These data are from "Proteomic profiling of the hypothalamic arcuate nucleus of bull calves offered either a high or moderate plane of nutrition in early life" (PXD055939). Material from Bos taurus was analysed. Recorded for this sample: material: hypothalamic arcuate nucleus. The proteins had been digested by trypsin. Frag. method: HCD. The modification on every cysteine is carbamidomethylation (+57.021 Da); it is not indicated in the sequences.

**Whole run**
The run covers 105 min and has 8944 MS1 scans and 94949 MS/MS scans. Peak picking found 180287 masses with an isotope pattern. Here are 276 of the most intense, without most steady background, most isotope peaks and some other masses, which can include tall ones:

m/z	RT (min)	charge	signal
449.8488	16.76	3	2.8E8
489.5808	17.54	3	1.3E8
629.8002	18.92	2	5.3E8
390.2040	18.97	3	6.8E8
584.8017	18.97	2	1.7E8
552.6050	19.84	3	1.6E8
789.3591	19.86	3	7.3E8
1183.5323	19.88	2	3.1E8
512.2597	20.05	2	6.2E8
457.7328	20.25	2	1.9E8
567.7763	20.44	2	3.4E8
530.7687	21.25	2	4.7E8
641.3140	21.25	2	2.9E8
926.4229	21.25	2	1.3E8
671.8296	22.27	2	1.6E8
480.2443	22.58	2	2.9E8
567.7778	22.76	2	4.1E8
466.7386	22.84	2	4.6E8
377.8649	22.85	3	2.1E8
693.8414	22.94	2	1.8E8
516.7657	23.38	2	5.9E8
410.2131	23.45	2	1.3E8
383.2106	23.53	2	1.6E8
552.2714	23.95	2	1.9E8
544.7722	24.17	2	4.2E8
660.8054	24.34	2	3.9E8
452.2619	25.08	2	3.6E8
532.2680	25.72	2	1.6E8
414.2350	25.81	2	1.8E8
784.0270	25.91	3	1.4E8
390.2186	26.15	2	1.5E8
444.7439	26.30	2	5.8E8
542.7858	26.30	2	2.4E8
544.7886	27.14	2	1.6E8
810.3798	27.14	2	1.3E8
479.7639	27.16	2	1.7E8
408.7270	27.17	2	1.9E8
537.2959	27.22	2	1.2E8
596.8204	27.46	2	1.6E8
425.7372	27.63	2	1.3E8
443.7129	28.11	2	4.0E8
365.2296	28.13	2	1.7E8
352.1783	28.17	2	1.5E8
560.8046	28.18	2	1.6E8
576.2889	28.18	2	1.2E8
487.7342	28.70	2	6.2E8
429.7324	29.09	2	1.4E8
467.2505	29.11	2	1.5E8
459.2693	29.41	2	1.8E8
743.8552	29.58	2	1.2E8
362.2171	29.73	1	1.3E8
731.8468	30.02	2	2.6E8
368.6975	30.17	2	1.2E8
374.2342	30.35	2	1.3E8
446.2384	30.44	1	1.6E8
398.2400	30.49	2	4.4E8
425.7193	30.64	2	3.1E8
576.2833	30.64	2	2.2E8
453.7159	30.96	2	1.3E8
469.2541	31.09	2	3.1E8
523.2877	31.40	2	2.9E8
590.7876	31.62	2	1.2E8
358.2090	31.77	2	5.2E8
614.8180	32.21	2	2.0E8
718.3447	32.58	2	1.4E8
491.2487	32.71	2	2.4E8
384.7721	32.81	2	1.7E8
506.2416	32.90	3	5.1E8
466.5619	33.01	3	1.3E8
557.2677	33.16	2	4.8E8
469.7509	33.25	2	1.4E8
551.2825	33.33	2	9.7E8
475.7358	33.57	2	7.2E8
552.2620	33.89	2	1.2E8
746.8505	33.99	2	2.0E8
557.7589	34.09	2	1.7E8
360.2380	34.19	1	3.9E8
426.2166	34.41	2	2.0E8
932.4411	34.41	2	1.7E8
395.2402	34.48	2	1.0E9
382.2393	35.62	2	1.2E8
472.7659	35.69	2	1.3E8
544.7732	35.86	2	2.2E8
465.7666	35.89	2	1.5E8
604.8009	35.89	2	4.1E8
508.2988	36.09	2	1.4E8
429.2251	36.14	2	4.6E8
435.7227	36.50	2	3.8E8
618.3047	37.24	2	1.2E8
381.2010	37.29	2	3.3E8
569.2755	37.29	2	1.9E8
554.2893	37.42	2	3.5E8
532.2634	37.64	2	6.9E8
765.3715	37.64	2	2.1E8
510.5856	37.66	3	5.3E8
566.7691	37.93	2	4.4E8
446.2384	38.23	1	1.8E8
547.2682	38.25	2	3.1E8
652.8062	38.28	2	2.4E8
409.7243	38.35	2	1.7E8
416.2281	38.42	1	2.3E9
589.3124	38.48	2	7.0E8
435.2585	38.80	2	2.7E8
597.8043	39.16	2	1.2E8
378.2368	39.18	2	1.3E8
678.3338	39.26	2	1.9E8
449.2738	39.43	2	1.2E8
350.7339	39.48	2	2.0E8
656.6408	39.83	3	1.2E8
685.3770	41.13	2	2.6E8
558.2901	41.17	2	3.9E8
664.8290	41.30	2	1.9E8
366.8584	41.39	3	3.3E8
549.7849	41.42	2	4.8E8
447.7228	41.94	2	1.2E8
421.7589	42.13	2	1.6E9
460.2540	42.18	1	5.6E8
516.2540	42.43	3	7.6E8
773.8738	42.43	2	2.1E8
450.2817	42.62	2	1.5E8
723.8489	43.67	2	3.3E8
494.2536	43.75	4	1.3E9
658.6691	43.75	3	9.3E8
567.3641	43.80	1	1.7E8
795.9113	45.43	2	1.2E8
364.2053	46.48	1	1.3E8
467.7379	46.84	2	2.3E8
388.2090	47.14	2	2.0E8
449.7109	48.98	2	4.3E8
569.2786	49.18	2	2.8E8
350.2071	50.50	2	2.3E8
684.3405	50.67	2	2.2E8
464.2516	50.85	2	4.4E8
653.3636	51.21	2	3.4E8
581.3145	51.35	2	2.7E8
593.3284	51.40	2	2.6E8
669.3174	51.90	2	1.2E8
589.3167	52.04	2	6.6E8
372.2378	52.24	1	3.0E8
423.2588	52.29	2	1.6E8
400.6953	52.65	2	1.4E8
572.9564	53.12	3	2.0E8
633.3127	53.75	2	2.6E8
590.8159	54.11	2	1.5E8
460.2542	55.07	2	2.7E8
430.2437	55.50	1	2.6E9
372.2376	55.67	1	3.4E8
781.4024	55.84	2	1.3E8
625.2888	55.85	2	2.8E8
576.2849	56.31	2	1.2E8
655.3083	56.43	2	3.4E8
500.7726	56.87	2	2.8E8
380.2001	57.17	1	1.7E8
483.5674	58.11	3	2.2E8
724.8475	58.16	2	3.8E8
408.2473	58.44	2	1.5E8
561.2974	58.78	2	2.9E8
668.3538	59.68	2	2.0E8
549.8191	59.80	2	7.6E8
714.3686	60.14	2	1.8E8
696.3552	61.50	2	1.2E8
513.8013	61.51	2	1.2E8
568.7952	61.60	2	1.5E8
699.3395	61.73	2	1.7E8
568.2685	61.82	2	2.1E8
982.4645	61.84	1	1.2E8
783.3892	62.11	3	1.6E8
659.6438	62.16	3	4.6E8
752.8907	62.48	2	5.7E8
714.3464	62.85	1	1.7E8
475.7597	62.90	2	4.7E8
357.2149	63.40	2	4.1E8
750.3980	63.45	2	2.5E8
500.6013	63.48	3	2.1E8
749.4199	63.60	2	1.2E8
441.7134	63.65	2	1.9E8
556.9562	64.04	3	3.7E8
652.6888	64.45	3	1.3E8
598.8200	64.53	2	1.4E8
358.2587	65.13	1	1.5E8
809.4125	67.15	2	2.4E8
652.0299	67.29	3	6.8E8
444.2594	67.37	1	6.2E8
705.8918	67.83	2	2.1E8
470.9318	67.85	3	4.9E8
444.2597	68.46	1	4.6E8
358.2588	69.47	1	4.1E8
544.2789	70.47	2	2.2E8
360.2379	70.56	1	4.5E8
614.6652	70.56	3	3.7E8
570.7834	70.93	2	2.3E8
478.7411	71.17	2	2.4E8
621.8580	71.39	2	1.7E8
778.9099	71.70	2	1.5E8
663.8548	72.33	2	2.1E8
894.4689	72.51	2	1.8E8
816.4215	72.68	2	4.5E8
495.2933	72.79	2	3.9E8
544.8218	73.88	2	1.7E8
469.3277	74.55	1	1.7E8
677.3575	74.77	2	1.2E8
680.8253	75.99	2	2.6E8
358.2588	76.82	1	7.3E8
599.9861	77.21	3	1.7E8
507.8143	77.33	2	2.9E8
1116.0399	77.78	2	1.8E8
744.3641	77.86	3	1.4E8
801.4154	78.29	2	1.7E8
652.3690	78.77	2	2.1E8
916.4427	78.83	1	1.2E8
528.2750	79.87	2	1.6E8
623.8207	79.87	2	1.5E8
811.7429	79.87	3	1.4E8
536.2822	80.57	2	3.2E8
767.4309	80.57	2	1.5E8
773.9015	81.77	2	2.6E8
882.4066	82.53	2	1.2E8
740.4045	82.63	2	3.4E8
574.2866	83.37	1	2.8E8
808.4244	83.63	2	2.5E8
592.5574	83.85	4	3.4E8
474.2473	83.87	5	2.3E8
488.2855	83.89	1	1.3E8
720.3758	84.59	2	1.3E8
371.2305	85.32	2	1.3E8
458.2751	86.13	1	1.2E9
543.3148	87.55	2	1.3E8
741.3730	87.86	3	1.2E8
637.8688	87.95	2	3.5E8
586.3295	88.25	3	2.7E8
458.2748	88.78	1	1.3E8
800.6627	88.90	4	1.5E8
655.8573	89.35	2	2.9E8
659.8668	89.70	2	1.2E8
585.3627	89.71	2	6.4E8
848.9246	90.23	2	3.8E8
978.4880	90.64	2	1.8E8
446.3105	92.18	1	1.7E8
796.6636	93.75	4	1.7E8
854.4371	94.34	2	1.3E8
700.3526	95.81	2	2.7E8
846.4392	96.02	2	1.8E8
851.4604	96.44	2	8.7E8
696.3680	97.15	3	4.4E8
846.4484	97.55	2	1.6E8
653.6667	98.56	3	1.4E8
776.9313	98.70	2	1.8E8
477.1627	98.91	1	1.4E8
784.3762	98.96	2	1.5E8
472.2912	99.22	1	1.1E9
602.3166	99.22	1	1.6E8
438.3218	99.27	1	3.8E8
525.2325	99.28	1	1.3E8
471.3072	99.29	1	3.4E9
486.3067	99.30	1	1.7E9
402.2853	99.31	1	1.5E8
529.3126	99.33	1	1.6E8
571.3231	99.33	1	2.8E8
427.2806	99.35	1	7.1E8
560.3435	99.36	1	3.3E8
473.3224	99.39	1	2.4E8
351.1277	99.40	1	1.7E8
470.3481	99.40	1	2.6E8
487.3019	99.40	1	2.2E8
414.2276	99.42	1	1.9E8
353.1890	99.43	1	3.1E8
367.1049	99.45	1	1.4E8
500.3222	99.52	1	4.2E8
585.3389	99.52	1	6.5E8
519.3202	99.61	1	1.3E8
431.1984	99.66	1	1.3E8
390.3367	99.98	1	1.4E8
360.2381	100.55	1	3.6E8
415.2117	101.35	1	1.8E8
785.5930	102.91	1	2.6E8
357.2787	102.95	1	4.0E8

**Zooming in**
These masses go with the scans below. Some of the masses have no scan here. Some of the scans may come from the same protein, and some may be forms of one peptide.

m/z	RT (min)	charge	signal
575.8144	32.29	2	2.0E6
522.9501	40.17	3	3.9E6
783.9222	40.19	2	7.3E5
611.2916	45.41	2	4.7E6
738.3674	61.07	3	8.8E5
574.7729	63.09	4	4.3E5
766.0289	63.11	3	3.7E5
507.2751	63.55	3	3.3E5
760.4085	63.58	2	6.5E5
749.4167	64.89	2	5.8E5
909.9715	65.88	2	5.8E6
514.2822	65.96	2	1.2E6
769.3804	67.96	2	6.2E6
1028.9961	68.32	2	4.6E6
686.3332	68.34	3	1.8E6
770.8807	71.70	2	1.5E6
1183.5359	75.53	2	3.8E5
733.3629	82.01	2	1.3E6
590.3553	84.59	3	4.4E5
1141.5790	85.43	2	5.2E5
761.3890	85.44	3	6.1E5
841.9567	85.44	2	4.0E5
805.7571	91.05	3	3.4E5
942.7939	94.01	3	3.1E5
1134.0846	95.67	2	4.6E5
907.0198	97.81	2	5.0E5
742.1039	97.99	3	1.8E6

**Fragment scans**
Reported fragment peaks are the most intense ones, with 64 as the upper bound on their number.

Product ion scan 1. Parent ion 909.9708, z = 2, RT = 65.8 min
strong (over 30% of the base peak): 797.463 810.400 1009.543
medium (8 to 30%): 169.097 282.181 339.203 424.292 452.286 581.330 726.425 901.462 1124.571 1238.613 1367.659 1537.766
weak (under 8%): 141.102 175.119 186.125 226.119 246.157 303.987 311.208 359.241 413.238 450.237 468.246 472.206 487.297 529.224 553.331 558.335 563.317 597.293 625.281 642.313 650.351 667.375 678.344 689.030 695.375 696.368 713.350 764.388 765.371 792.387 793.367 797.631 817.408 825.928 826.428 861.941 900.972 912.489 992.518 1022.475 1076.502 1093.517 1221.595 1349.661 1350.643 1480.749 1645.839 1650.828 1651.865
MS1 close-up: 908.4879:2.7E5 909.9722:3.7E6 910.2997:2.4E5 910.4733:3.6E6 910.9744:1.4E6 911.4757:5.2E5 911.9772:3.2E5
Likeliest peptide: PALGLENDPDAPAAQLAR
ID confidence: 99%
Fragment assignments: 175.119 is y1 | 246.157 is y2 | 359.241 is y3 | 487.297 is y4 | 558.335 is y5 | 726.425 is y7 | 797.463 is y8 | 912.489 is y9 | 1009.543 is y10 | 1124.571 is y11 | 1238.613 is y12 | 1367.659 is y13 | 1480.749 is y14 | 1537.766 is y15 | 825.928 is y16 2+ | 169.097 is b2 | 282.181 is b3 | 339.203 is b4 | 452.286 is b5 | 581.330 is b6 | 695.375 is b7 | 810.400 is b8 | 1022.475 is b10 | 1093.517 is b11 | 992.518 is y10-NH3 | 1221.595 is y12-NH3 | 817.408 is y16-NH3 2+ | 563.317 is b6-H2O | 678.344 is b7-NH3 | 792.387 is b8-H2O | 793.367 is b8-NH3 | 141.102 is a2 | 311.208 is a4 | 424.292 is a5 | 553.331 is a6 | 667.375 is a7 | 900.972 is parent-H2O 2+ | 901.462 is parent-NH3 2+ | 413.238 is internal LGLE | 472.206 is internal LEND | 826.428 is y16 2+ M+1

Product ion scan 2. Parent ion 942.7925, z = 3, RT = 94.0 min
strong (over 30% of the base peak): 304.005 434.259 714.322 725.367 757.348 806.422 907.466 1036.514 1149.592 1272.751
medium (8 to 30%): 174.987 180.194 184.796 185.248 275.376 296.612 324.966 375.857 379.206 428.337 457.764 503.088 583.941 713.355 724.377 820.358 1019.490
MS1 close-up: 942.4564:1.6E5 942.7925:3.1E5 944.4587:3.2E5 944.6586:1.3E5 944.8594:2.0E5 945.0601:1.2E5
Likeliest peptide: HQLPFTP(ox)GMEFSGMVLETGTDVSTVK isolated at M+2
ID confidence: 50%
Could also be: HQLPFTPGM(ox)EFSGMVLETGTDVSTVK isolated at M+2, 25%; HQLPFTPGMEFSGM(ox)VLETGTDVSTVK isolated at M+2, 15%
Localization is not certain.
Fragment assignments (best match): 434.259 is y4 | 806.422 is y8 | 907.466 is y9 | 1036.514 is y10 | 1149.592 is y11 | 379.206 is b3 | 724.377 is b6 | 1019.490 is y10-NH3 | 714.322 is b13-H2O 2+

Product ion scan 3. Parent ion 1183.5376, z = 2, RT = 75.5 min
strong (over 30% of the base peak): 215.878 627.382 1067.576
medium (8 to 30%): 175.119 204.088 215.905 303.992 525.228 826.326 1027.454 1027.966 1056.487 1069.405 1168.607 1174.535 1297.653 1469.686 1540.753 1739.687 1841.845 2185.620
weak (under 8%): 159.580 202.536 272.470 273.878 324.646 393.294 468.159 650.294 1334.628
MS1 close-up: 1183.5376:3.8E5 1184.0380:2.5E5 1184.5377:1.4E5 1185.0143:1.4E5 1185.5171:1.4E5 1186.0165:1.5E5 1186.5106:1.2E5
Likeliest peptide: GPTGPDGEDAGDETPDLDPELLR
ID confidence: 90%
Fragment assignments: 175.119 is y1 | 627.382 is y5 | 1067.576 is y9 | 1168.607 is y10 | 1297.653 is y11 | 1469.686 is y13 | 1540.753 is y14 | 1841.845 is y17 | 1027.454 is y19 2+ | 525.228 is b6 | 826.326 is b9 | 1069.405 is b12 | 1739.687 is b18 | 1174.535 is parent-H2O 2+

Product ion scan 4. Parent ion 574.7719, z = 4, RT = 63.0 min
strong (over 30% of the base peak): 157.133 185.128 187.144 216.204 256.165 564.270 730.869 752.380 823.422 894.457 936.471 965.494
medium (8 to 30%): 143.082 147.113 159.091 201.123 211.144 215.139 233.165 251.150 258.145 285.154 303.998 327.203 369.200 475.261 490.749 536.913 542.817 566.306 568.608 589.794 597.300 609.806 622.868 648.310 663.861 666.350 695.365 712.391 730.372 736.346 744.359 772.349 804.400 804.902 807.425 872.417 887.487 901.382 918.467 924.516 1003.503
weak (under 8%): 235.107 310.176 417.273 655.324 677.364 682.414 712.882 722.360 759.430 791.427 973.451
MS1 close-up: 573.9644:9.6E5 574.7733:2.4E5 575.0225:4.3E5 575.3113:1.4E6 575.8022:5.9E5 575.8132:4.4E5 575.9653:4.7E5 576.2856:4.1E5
Likeliest peptide: GNKPDFHLAM(ox)PAEQAESFYK
ID confidence: 90%
Fragment assignments: 147.113 is y1 | 310.176 is y2 | 744.359 is y6 | 872.417 is y7 | 490.749 is b9 2+ | 564.270 is b10 2+ | 648.310 is b12 2+

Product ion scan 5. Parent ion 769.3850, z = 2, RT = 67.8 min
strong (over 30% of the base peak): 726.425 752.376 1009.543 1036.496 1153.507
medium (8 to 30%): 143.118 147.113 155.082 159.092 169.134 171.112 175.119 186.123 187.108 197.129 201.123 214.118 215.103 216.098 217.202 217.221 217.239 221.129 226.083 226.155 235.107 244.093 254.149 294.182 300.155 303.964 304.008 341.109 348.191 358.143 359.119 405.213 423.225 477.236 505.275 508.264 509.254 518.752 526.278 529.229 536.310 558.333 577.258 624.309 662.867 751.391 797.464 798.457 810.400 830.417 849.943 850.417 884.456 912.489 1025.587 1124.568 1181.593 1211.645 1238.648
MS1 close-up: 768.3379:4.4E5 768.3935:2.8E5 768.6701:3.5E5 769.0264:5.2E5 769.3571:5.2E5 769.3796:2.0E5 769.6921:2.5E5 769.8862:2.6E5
Relative to scan 1, the neutral mass is about 281.17 Da lighter. Shared peaks include scan 1's y1, y5, y7, y8, y9, y10 and y11. Moved by the same mass: that scan's b5 to 171.112 (b2 here), b6 to 300.155 (b3 here), b8 to 529.229 (b5 here).
Likeliest peptide: GLENDPDAPAAQLAR
ID confidence: 99%
Fragment assignments: 175.119 is y1 | 558.333 is y5 | 726.425 is y7 | 797.464 is y8 | 912.489 is y9 | 1009.543 is y10 | 505.275 is y10 2+ | 1124.568 is y11 | 171.112 is b2 | 300.155 is b3 | 529.229 is b5 | 143.118 is a2 | 341.109 is internal END-H2O | 359.119 is internal END

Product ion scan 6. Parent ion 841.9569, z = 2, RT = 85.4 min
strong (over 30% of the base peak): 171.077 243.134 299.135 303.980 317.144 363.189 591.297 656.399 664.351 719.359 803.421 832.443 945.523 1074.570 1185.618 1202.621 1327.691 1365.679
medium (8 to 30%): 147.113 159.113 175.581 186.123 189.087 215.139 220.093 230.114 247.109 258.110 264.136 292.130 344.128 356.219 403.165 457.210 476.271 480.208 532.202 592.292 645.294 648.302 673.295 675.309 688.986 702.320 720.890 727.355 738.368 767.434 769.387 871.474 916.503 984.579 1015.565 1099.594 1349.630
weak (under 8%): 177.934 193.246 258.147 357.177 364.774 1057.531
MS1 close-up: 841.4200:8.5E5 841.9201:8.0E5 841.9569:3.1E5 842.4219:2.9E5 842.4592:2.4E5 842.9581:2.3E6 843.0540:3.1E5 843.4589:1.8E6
Likeliest peptide: IEIPMDLSQPPTITK
ID confidence: 99%
Fragment assignments: 147.113 is y1 | 656.399 is y6 | 871.474 is y8 | 984.579 is y9 | 1099.594 is y10 | 1327.691 is y12 | 664.351 is y12 2+ | 720.890 is y13 2+ | 243.134 is b2 | 356.219 is b3 | 767.434 is y7-NH3 | 215.139 is a2 | 344.128 is internal PMD | 457.210 is internal IPMD

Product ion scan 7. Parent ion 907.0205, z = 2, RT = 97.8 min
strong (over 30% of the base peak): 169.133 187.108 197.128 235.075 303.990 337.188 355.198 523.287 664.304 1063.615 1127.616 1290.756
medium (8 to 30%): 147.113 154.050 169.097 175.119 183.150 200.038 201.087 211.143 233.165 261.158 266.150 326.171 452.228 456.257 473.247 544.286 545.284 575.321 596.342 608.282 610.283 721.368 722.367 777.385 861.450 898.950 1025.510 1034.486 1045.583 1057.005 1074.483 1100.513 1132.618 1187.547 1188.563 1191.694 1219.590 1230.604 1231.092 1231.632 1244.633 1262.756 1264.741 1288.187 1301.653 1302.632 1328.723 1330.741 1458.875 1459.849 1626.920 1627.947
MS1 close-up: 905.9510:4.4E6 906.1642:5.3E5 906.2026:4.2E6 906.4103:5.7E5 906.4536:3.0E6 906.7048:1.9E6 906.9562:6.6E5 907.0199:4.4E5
Likeliest peptide: ARLDPAALAAQLVPAPAPA
ID confidence: 75%
Fragment assignments: 187.108 is y2 | 355.198 is y4 | 523.287 is y6 | 456.257 is b4 | 1191.694 is b12 | 596.342 is b12 2+ | 1290.756 is b13 | 1626.920 is b17 | 169.097 is y2-H2O | 337.188 is y4-H2O | 1262.756 is a13 | 266.150 is internal PAP | 326.171 is internal LDP

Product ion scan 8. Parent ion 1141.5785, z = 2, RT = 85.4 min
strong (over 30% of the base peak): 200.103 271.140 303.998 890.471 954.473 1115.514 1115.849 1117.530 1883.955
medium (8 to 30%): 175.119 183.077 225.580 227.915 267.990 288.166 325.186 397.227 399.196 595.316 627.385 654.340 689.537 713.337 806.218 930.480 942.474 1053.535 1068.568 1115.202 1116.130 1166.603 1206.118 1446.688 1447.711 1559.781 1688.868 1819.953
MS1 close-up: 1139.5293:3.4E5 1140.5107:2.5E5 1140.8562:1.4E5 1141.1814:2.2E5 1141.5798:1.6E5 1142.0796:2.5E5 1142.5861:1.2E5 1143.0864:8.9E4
Likeliest peptide: AQAQPVQLTDLYPGM(ox)TYTLR
ID confidence: 90%
Fragment assignments: 175.119 is y1 | 954.473 is y8 | 1117.530 is y9 | 1446.688 is y12 | 1559.781 is y13 | 1883.955 is y16 | 942.474 is y16 2+ | 200.103 is b2 | 271.140 is b3 | 399.196 is b4 | 595.316 is b6 | 890.471 is y8-CH4SO | 1053.535 is y9-CH4SO | 1819.953 is y16-CH4SO | 183.077 is b2-NH3 | 325.186 is internal QPV | 654.340 is internal PVQLTD

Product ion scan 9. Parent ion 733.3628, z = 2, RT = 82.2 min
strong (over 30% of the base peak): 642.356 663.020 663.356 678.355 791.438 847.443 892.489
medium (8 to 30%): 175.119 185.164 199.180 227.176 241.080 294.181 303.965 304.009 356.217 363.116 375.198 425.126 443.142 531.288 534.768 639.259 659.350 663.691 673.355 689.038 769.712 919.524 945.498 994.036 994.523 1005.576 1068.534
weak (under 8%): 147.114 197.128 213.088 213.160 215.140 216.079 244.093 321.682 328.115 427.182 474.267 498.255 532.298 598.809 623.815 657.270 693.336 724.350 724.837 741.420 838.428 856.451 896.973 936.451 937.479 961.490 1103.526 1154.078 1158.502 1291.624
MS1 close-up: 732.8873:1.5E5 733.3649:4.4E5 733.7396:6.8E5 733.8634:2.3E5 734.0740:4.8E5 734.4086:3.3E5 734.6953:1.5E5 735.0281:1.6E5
Likeliest peptide: EEDSLTIFGVAER
ID confidence: 99%
Fragment assignments: 175.119 is y1 | 375.198 is y3 | 474.267 is y4 | 531.288 is y5 | 678.355 is y6 | 791.438 is y7 | 892.489 is y8 | 1005.576 is y9 | 241.080 is b2-H2O | 443.142 is b4-H2O | 657.270 is b6-H2O | 724.350 is parent-H2O 2+

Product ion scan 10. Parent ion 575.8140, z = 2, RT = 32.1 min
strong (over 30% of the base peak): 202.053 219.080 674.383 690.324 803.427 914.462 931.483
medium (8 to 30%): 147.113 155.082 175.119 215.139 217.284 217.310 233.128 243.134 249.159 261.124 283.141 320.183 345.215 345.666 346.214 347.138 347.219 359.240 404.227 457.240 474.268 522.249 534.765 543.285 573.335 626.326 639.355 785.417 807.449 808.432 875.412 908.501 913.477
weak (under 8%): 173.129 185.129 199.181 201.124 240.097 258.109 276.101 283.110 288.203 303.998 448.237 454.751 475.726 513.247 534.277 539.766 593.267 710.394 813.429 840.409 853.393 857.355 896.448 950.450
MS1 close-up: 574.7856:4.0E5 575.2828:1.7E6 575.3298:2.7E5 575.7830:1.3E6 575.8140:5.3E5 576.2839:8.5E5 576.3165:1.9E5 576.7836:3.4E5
Likeliest peptide: LETPAPQAPAR
ID confidence: 99%
Fragment assignments: 175.119 is y1 | 639.355 is y6 | 320.183 is y6 2+ | 710.394 is y7 | 807.449 is y8 | 404.227 is y8 2+ | 908.501 is y9 | 454.751 is y9 2+ | 243.134 is b2 | 215.139 is a2

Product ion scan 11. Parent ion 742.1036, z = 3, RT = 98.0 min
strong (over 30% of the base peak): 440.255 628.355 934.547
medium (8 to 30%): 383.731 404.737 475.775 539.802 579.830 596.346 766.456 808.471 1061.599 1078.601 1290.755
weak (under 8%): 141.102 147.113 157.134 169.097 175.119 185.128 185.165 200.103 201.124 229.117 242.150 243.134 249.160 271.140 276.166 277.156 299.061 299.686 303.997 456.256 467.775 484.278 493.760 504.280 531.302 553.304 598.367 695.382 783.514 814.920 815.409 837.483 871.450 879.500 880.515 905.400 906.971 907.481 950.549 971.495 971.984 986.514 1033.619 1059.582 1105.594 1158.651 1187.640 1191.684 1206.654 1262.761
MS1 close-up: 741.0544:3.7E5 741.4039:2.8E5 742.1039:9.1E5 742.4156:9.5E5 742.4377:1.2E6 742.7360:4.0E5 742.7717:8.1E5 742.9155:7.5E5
Likeliest peptide: ARLDPAALAAQLVPAPAPAAALR
ID confidence: 99%
Fragment assignments: 175.119 is y1 | 598.367 is y6 | 299.686 is y6 2+ | 766.456 is y8 | 383.731 is y8 2+ | 837.483 is y9 | 934.547 is y10 | 467.775 is y10 2+ | 1033.619 is y11 | 456.256 is b4 | 553.304 is b5 | 277.156 is b5 2+ | 695.382 is b7 | 808.471 is b8 | 404.737 is b8 2+ | 879.500 is b9 | 440.255 is b9 2+ | 950.549 is b10 | 475.775 is b10 2+ | 1078.601 is b11 | 539.802 is b11 2+ | 1191.684 is b12 | 596.346 is b12 2+ | 1290.755 is b13 | 1262.761 is a13 | 141.102 is internal PA-CO | 157.134 is internal AL-CO | 169.097 is internal PA | 185.128 is internal AL | 200.103 is internal AQ | 201.124 is internal LD-CO | 229.117 is internal LD | 242.150 is internal QL | 271.140 is internal AAQ

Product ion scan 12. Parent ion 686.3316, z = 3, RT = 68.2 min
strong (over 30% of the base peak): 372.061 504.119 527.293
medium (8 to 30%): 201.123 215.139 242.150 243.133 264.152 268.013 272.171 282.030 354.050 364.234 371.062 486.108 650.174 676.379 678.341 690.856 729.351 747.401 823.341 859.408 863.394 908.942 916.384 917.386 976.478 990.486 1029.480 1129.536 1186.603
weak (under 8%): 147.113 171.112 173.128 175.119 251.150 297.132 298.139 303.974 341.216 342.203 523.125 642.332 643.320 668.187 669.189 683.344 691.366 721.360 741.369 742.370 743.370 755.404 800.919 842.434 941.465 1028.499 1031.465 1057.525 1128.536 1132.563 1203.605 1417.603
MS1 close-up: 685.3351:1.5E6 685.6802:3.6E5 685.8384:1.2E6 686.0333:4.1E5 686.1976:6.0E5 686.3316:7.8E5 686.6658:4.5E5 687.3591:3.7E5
Likeliest peptide: GPEPDTVIGYSGEDLPSAPR
ID confidence: 90%
Fragment assignments: 175.119 is y1 | 272.171 is y2 | 527.293 is y5 | 264.152 is y5 2+ | 755.404 is y7 | 941.465 is y9 | 1028.499 is y10 | 1029.480 is b10 | 1417.603 is b14

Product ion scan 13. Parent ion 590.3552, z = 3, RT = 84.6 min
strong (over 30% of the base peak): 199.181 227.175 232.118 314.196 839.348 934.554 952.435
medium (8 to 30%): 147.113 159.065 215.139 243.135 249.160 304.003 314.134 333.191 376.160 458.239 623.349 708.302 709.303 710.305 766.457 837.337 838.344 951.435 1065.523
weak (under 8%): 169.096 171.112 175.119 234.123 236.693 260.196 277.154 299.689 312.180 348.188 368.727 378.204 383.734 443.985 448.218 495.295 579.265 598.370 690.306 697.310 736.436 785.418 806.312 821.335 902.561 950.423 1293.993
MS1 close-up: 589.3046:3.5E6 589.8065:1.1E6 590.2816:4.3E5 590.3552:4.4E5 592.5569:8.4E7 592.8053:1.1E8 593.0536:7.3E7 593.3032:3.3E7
Against scan 11, the neutral mass is about 455.25 Da lighter. Recurring here: that scan's y1, y6, y6 2+, y8, y8 2+ and y10. Shifted by that mass: scan 11's b10 to 495.295 (b6 here), b11 to 623.349 (b7 here), b12 to 736.436 (b8 here).
Likeliest peptide: PAALAAQLVPAPAPAAALR
ID confidence: 85%
Fragment assignments: 175.119 is y1 | 598.370 is y6 | 299.689 is y6 2+ | 766.457 is y8 | 383.734 is y8 2+ | 934.554 is y10 | 169.096 is b2 | 495.295 is b6 | 623.349 is b7 | 736.436 is b8

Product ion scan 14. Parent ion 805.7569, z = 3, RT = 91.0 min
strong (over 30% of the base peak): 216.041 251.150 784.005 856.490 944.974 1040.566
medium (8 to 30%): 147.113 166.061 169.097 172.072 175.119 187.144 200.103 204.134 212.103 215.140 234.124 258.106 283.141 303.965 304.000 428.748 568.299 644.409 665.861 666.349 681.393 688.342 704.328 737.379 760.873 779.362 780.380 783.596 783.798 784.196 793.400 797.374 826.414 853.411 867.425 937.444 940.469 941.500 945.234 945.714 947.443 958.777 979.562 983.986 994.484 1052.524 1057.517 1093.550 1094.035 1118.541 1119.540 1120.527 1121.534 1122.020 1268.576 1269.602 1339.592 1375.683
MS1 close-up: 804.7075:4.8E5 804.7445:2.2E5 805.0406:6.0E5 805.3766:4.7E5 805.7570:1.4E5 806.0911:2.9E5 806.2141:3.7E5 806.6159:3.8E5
Likeliest peptide: LPQGSVVPYVPNAVEQAGEAVYK
ID confidence: 90%
Fragment assignments: 147.113 is y1 | 666.349 is y6 | 737.379 is y7 | 994.484 is y9 | 1093.550 is y10 | 1375.683 is y13 | 688.342 is y13 2+ | 681.393 is b7 | 941.500 is b9 | 1040.566 is b10

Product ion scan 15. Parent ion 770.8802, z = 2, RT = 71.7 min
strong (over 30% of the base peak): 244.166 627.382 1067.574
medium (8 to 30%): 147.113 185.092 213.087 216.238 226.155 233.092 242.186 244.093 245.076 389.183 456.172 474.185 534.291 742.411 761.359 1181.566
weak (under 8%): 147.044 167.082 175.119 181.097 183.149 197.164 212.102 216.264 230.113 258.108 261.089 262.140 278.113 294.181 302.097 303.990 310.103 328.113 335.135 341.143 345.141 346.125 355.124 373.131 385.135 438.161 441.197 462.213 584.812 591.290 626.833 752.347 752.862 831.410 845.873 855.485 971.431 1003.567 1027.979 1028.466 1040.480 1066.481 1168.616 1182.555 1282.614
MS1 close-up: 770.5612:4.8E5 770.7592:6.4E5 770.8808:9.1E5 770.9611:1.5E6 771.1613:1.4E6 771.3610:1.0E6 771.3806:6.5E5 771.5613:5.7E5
Against scan 3, the neutral mass is about 825.31 Da lighter. Shared peaks include that scan's y1, y5, y9 and y10. Moved by the same mass: that scan's b12 to 244.093 (b3 here).
Likeliest peptide: AGDETPDLDPELLR
ID confidence: 99%
Fragment assignments: 175.119 is y1 | 627.382 is y5 | 742.411 is y6 | 855.485 is y7 | 1067.574 is y9 | 534.291 is y9 2+ | 1168.616 is y10 | 584.812 is y10 2+ | 244.093 is b3 | 373.131 is b4 | 474.185 is b5 | 355.124 is b4-H2O | 456.172 is b5-H2O | 345.141 is a4 | 302.097 is internal GDE | 328.113 is internal DET-H2O | 346.125 is internal DET | 441.197 is internal PDLD

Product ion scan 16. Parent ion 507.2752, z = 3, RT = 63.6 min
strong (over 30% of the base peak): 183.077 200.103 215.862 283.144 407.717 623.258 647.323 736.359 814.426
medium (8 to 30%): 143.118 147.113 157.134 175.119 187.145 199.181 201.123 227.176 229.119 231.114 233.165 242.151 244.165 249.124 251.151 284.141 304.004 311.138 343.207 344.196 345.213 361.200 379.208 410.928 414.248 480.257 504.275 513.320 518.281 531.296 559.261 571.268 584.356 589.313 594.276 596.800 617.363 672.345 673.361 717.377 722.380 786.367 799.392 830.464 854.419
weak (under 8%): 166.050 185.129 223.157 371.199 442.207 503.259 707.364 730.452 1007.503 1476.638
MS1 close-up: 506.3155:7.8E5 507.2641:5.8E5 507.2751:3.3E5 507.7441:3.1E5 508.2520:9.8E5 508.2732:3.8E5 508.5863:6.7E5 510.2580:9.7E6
Likeliest peptide: ILTGIADTEAVAAPR with a sodium ion in place of a proton (+21.982 Da) (unlocalised)
ID confidence: 90%
Fragment assignments: 175.119 is y1 | 343.207 is y3 | 414.248 is y4 | 513.320 is y5 | 584.356 is y6 | 814.426 is y8 | 407.717 is y8 2+ | 596.800 is y12 2+ | 647.323 is y13 2+ | 227.176 is b2 | 1007.503 is b10 | 199.181 is a2 | 242.151 is internal GIA

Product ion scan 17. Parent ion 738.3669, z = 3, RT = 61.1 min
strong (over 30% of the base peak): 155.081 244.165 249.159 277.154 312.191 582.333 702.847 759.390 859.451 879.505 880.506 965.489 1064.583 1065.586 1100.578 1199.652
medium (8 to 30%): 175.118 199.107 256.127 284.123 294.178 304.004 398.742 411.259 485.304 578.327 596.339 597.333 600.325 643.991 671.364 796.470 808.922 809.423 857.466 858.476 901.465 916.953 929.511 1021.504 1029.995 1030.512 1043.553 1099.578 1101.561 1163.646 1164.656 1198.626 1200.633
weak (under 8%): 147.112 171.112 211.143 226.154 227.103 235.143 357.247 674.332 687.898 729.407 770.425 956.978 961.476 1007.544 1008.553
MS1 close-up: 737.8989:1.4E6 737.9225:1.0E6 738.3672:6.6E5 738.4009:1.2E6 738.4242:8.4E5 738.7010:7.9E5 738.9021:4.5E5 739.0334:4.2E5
Likeliest peptide: GPEPDTVIGYSGEDLPSAPRR
ID confidence: 99%
Fragment assignments: 175.118 is y1 | 796.470 is y7 | 398.742 is y7 2+ | 674.332 is y12 2+ | 702.847 is y13 2+ | 759.390 is y14 2+ | 808.922 is y15 2+ | 859.451 is y16 2+ | 916.953 is y17 2+ | 965.489 is y18 2+ | 643.991 is y18 3+ | 1029.995 is y19 2+ | 155.081 is b2 | 284.123 is b3 | 956.978 is y18-NH3 2+ | 1021.504 is y19-NH3 2+ | 256.127 is a3 | 809.423 is y15 2+ M+1
Probable co-eluting peptide: TPIVGQPSIPGGPVR, 2+, precursor 737.92. Ions: 199.107 is b2 | 312.191 is b3 | 411.259 is b4 | 582.333 is y6 | 596.339 is b6 | 879.505 is y9 | 1064.583 is y11 | 1163.646 is y12

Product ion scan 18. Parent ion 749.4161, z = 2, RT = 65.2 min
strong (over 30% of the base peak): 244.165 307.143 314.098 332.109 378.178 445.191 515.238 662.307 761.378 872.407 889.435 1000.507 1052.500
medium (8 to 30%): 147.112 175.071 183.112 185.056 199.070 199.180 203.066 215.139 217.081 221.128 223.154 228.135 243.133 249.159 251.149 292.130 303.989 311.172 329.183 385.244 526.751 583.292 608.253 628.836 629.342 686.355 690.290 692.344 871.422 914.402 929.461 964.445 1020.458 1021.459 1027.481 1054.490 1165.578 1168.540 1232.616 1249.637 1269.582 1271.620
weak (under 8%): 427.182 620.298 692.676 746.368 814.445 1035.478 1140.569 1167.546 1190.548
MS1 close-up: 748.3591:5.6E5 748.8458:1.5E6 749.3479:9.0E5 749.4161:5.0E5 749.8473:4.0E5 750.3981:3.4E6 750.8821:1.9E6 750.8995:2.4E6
Likeliest peptide: ILTGIADTEAVAAPR
ID confidence: 90%
Fragment assignments: 814.445 is y8 | 929.461 is y9 | 1000.507 is y10 | 385.244 is b4 | 199.180 is a2
Probable co-eluting peptide: HLQEYQDLLNVK, 2+, precursor 750.40. Ions: 147.112 is y1 | 251.149 is b2 | 914.402 is b7 | 1027.481 is b8 | 1140.569 is b9 | 1249.637 is y10

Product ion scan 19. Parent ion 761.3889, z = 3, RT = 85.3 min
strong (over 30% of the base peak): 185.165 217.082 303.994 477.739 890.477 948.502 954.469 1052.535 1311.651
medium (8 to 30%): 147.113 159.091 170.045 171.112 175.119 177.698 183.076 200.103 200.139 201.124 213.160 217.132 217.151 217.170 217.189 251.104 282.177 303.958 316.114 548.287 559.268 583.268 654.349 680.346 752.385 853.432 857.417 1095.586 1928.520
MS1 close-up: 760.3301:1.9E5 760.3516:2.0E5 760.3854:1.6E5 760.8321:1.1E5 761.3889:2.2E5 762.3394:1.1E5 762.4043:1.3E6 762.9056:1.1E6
Same neutral mass as scan 8, in a different charge state and at about the same time. Shared peaks include scan 8's b2, y1 and y8.
Likeliest peptide: AQAQPVQLTDLYPGM(ox)TYTLR
ID confidence: 90%
Fragment assignments: 175.119 is y1 | 857.417 is y7 | 954.469 is y8 | 477.739 is y8 2+ | 559.268 is y9 2+ | 200.103 is b2 | 1052.535 is b10 | 890.477 is y8-CH4SO | 183.076 is b2-NH3 | 1311.651 is b12-NH3 | 654.349 is internal PVQLTD

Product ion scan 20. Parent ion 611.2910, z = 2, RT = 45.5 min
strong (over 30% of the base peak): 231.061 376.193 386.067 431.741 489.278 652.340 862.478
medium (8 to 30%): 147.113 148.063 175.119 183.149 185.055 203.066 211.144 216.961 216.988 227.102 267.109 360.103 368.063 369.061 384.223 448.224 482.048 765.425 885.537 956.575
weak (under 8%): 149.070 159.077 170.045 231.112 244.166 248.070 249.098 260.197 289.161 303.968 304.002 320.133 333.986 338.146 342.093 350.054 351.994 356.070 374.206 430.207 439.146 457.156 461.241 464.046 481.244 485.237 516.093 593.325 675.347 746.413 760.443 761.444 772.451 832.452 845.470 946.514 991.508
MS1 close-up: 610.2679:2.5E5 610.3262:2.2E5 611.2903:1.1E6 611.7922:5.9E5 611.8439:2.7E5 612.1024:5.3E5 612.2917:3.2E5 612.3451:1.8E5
Likeliest peptide: DDEPLYISNR
ID confidence: 99%
Fragment assignments: 175.119 is y1 | 289.161 is y2 | 376.193 is y3 | 489.278 is y4 | 652.340 is y5 | 765.425 is y6 | 862.478 is y7 | 431.741 is y7 2+ | 231.061 is b2 | 360.103 is b3 | 457.156 is b4 | 374.206 is y6-H2O 2+ | 342.093 is b3-H2O | 439.146 is b4-H2O | 203.066 is a2 | 183.149 is internal PL-CO | 211.144 is internal PL | 227.102 is internal EP
Probable co-eluting peptide: EHALAQAELLK, 2+, precursor 611.84. Ions: 147.113 is y1 | 260.197 is y2 | 267.109 is b2 | 338.146 is b3 | 772.451 is y7 | 885.537 is y8 | 956.575 is y9

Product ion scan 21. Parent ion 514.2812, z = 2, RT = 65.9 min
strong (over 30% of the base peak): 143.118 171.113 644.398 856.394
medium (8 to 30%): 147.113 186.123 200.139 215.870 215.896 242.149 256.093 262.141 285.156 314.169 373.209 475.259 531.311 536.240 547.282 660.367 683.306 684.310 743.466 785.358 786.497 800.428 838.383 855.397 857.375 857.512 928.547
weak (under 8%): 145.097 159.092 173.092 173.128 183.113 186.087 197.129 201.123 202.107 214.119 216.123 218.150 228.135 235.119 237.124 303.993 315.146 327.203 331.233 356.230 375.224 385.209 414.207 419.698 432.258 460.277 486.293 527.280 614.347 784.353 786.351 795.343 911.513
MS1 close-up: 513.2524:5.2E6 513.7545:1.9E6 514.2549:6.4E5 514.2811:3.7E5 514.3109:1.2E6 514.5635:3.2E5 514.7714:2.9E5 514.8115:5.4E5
Likeliest peptide: NLWQIPEK
ID confidence: 90%
Fragment assignments: 147.113 is y1 | 373.209 is y3 | 486.293 is y4 | 614.347 is y5 | 800.428 is y6 | 228.135 is b2 | 200.139 is a2 | 159.092 is W immonium
Probable co-eluting peptide: VANVIAEIAK, 2+, precursor 514.31. Ions: 171.113 is b2 | 218.150 is y2 | 285.156 is b3 | 331.233 is y3 | 460.277 is y4 | 531.311 is y5 | 644.398 is y6 | 743.466 is y7 | 857.512 is y8 | 928.547 is y9

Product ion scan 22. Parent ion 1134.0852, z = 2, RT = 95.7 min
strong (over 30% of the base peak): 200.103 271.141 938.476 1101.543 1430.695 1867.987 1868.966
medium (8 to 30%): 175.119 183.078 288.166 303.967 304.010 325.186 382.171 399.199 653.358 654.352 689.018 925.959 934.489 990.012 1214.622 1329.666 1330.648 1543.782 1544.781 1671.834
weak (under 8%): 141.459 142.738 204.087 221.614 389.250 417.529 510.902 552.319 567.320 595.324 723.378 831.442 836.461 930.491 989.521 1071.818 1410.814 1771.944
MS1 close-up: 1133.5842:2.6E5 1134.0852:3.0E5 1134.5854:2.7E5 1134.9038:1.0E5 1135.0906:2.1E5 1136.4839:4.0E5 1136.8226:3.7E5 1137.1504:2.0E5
Likeliest peptide: AQAQPVQLTDLYPGMTYTLR isolated at M+1
ID confidence: 99%
Fragment assignments: 175.119 is y1 | 389.250 is y3 | 552.319 is y4 | 653.358 is y5 | 938.476 is y8 | 1101.543 is y9 | 1214.622 is y10 | 1329.666 is y11 | 1430.695 is y12 | 1543.782 is y13 | 1671.834 is y14 | 1867.987 is y16 | 934.489 is y16 2+ | 200.103 is b2 | 271.141 is b3 | 399.199 is b4 | 595.324 is b6 | 723.378 is b7 | 836.461 is b8 | 925.959 is y16-NH3 2+ | 989.521 is y17-H2O 2+ | 990.012 is y17-NH3 2+ | 183.078 is b2-NH3 | 382.171 is b4-NH3 | 325.186 is internal QPV | 1544.781 is y13 M+1

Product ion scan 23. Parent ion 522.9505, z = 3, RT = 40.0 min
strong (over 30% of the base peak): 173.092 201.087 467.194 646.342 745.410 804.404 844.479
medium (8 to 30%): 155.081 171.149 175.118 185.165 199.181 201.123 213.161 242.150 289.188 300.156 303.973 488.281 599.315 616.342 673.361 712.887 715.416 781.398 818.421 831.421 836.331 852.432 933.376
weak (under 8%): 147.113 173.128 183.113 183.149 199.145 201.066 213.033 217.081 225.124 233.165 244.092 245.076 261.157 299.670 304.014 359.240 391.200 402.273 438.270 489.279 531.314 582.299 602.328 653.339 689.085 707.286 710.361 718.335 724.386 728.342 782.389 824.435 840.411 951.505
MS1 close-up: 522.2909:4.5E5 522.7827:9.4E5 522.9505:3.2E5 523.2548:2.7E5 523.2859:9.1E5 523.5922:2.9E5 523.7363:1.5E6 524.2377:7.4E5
Likeliest peptide: AAPRGEAAGAVQELAR
ID confidence: 99%
Fragment assignments: 175.118 is y1 | 359.240 is y3 | 488.281 is y4 | 616.342 is y5 | 715.416 is y6 | 712.887 is y14 2+ | 582.299 is b6 | 653.339 is b7 | 724.386 is b8 | 781.398 is b9 | 391.200 is b9 2+ | 852.432 is b10 | 951.505 is b11 | 599.315 is y5-NH3 | 299.670 is y5-H2O 2+ | 300.156 is y5-NH3 2+ | 824.435 is a10

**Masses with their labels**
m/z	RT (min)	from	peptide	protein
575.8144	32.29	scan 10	LETPAPQAPAR	PCSK1N
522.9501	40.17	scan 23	AAPRGEAAGAVQELAR	PCSK1N
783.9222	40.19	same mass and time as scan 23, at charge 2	AAPRGEAAGAVQELAR	PCSK1N
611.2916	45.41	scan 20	DDEPLYISNR	NFASC
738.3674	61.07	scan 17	GPEPDTVIGYSGEDLPSAPRR	NFASC
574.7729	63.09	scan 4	GNKPDFHLAM(ox)PAEQAESFYK	DTD1
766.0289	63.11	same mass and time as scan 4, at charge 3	GNKPDFHLAM(ox)PAEQAESFYK	DTD1
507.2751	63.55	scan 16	ILTGIADTEAVAAPR with a sodium ion in place of a proton (+21.982 Da) (unlocalised)	PCSK1N
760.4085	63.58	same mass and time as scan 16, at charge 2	ILTGIADTEAVAAPR, carrying a sodium ion in place of a proton (+21.982 Da) at an undetermined site	PCSK1N
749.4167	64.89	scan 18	ILTGIADTEAVAAPR	PCSK1N
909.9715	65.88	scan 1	PALGLENDPDAPAAQLAR	PCSK1N
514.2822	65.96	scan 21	NLWQIPEK	Quinone oxidoreductase-like protein 2 (A6QQF5)
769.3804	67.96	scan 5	GLENDPDAPAAQLAR	PCSK1N
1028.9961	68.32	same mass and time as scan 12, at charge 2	GPEPDTVIGYSGEDLPSAPR	NFASC
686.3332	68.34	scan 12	GPEPDTVIGYSGEDLPSAPR	NFASC
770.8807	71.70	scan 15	AGDETPDLDPELLR	PCSK1N
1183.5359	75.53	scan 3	GPTGPDGEDAGDETPDLDPELLR	PCSK1N
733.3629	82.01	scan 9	EEDSLTIFGVAER	NFASC
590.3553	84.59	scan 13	PAALAAQLVPAPAPAAALR	PCSK1N
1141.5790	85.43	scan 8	AQAQPVQLTDLYPGM(ox)TYTLR	NFASC
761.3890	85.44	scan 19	AQAQPVQLTDLYPGM(ox)TYTLR	NFASC
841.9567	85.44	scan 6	IEIPMDLSQPPTITK	NFASC
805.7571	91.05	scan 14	LPQGSVVPYVPNAVEQAGEAVYK	FLAD1
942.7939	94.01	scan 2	HQLPFTP(ox)GMEFSGMVLETGTDVSTVK isolated at M+2 (site uncertain)	Quinone oxidoreductase-like protein 2 (A6QQF5)
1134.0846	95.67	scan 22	AQAQPVQLTDLYPGMTYTLR isolated at M+1	NFASC
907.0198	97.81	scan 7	ARLDPAALAAQLVPAPAPA (uncertain)	PCSK1N, if the peptide is right
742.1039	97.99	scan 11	ARLDPAALAAQLVPAPAPAAALR	PCSK1N

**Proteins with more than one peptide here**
- Scans 1, 3, 5, 10, 11, 13, 15, 16, 18 and 23: 9 peptides of Proprotein convertase subtilisin/kexin type 1 inhibitor (PCSK1N, F6Q794). These scans cover residues 106-121, 165-182, 187-209, 218-240, 246-260 and 289-299 of its 303 residues. Scan 7 may belong here too.
- Scans 2 and 21: 2 peptides of Quinone oxidoreductase-like protein 2 (A6QQF5). These scans cover residues 78-103 and 127-134 of its 349 residues.
- Scans 6, 8, 9, 12, 17, 19, 20 and 22: 6 peptides of Neurofascin (NFASC, A0A3Q1MFX0). These scans cover residues 126-140, 655-664, 668-680, 905-925 and 1149-1168 of its 1332 residues.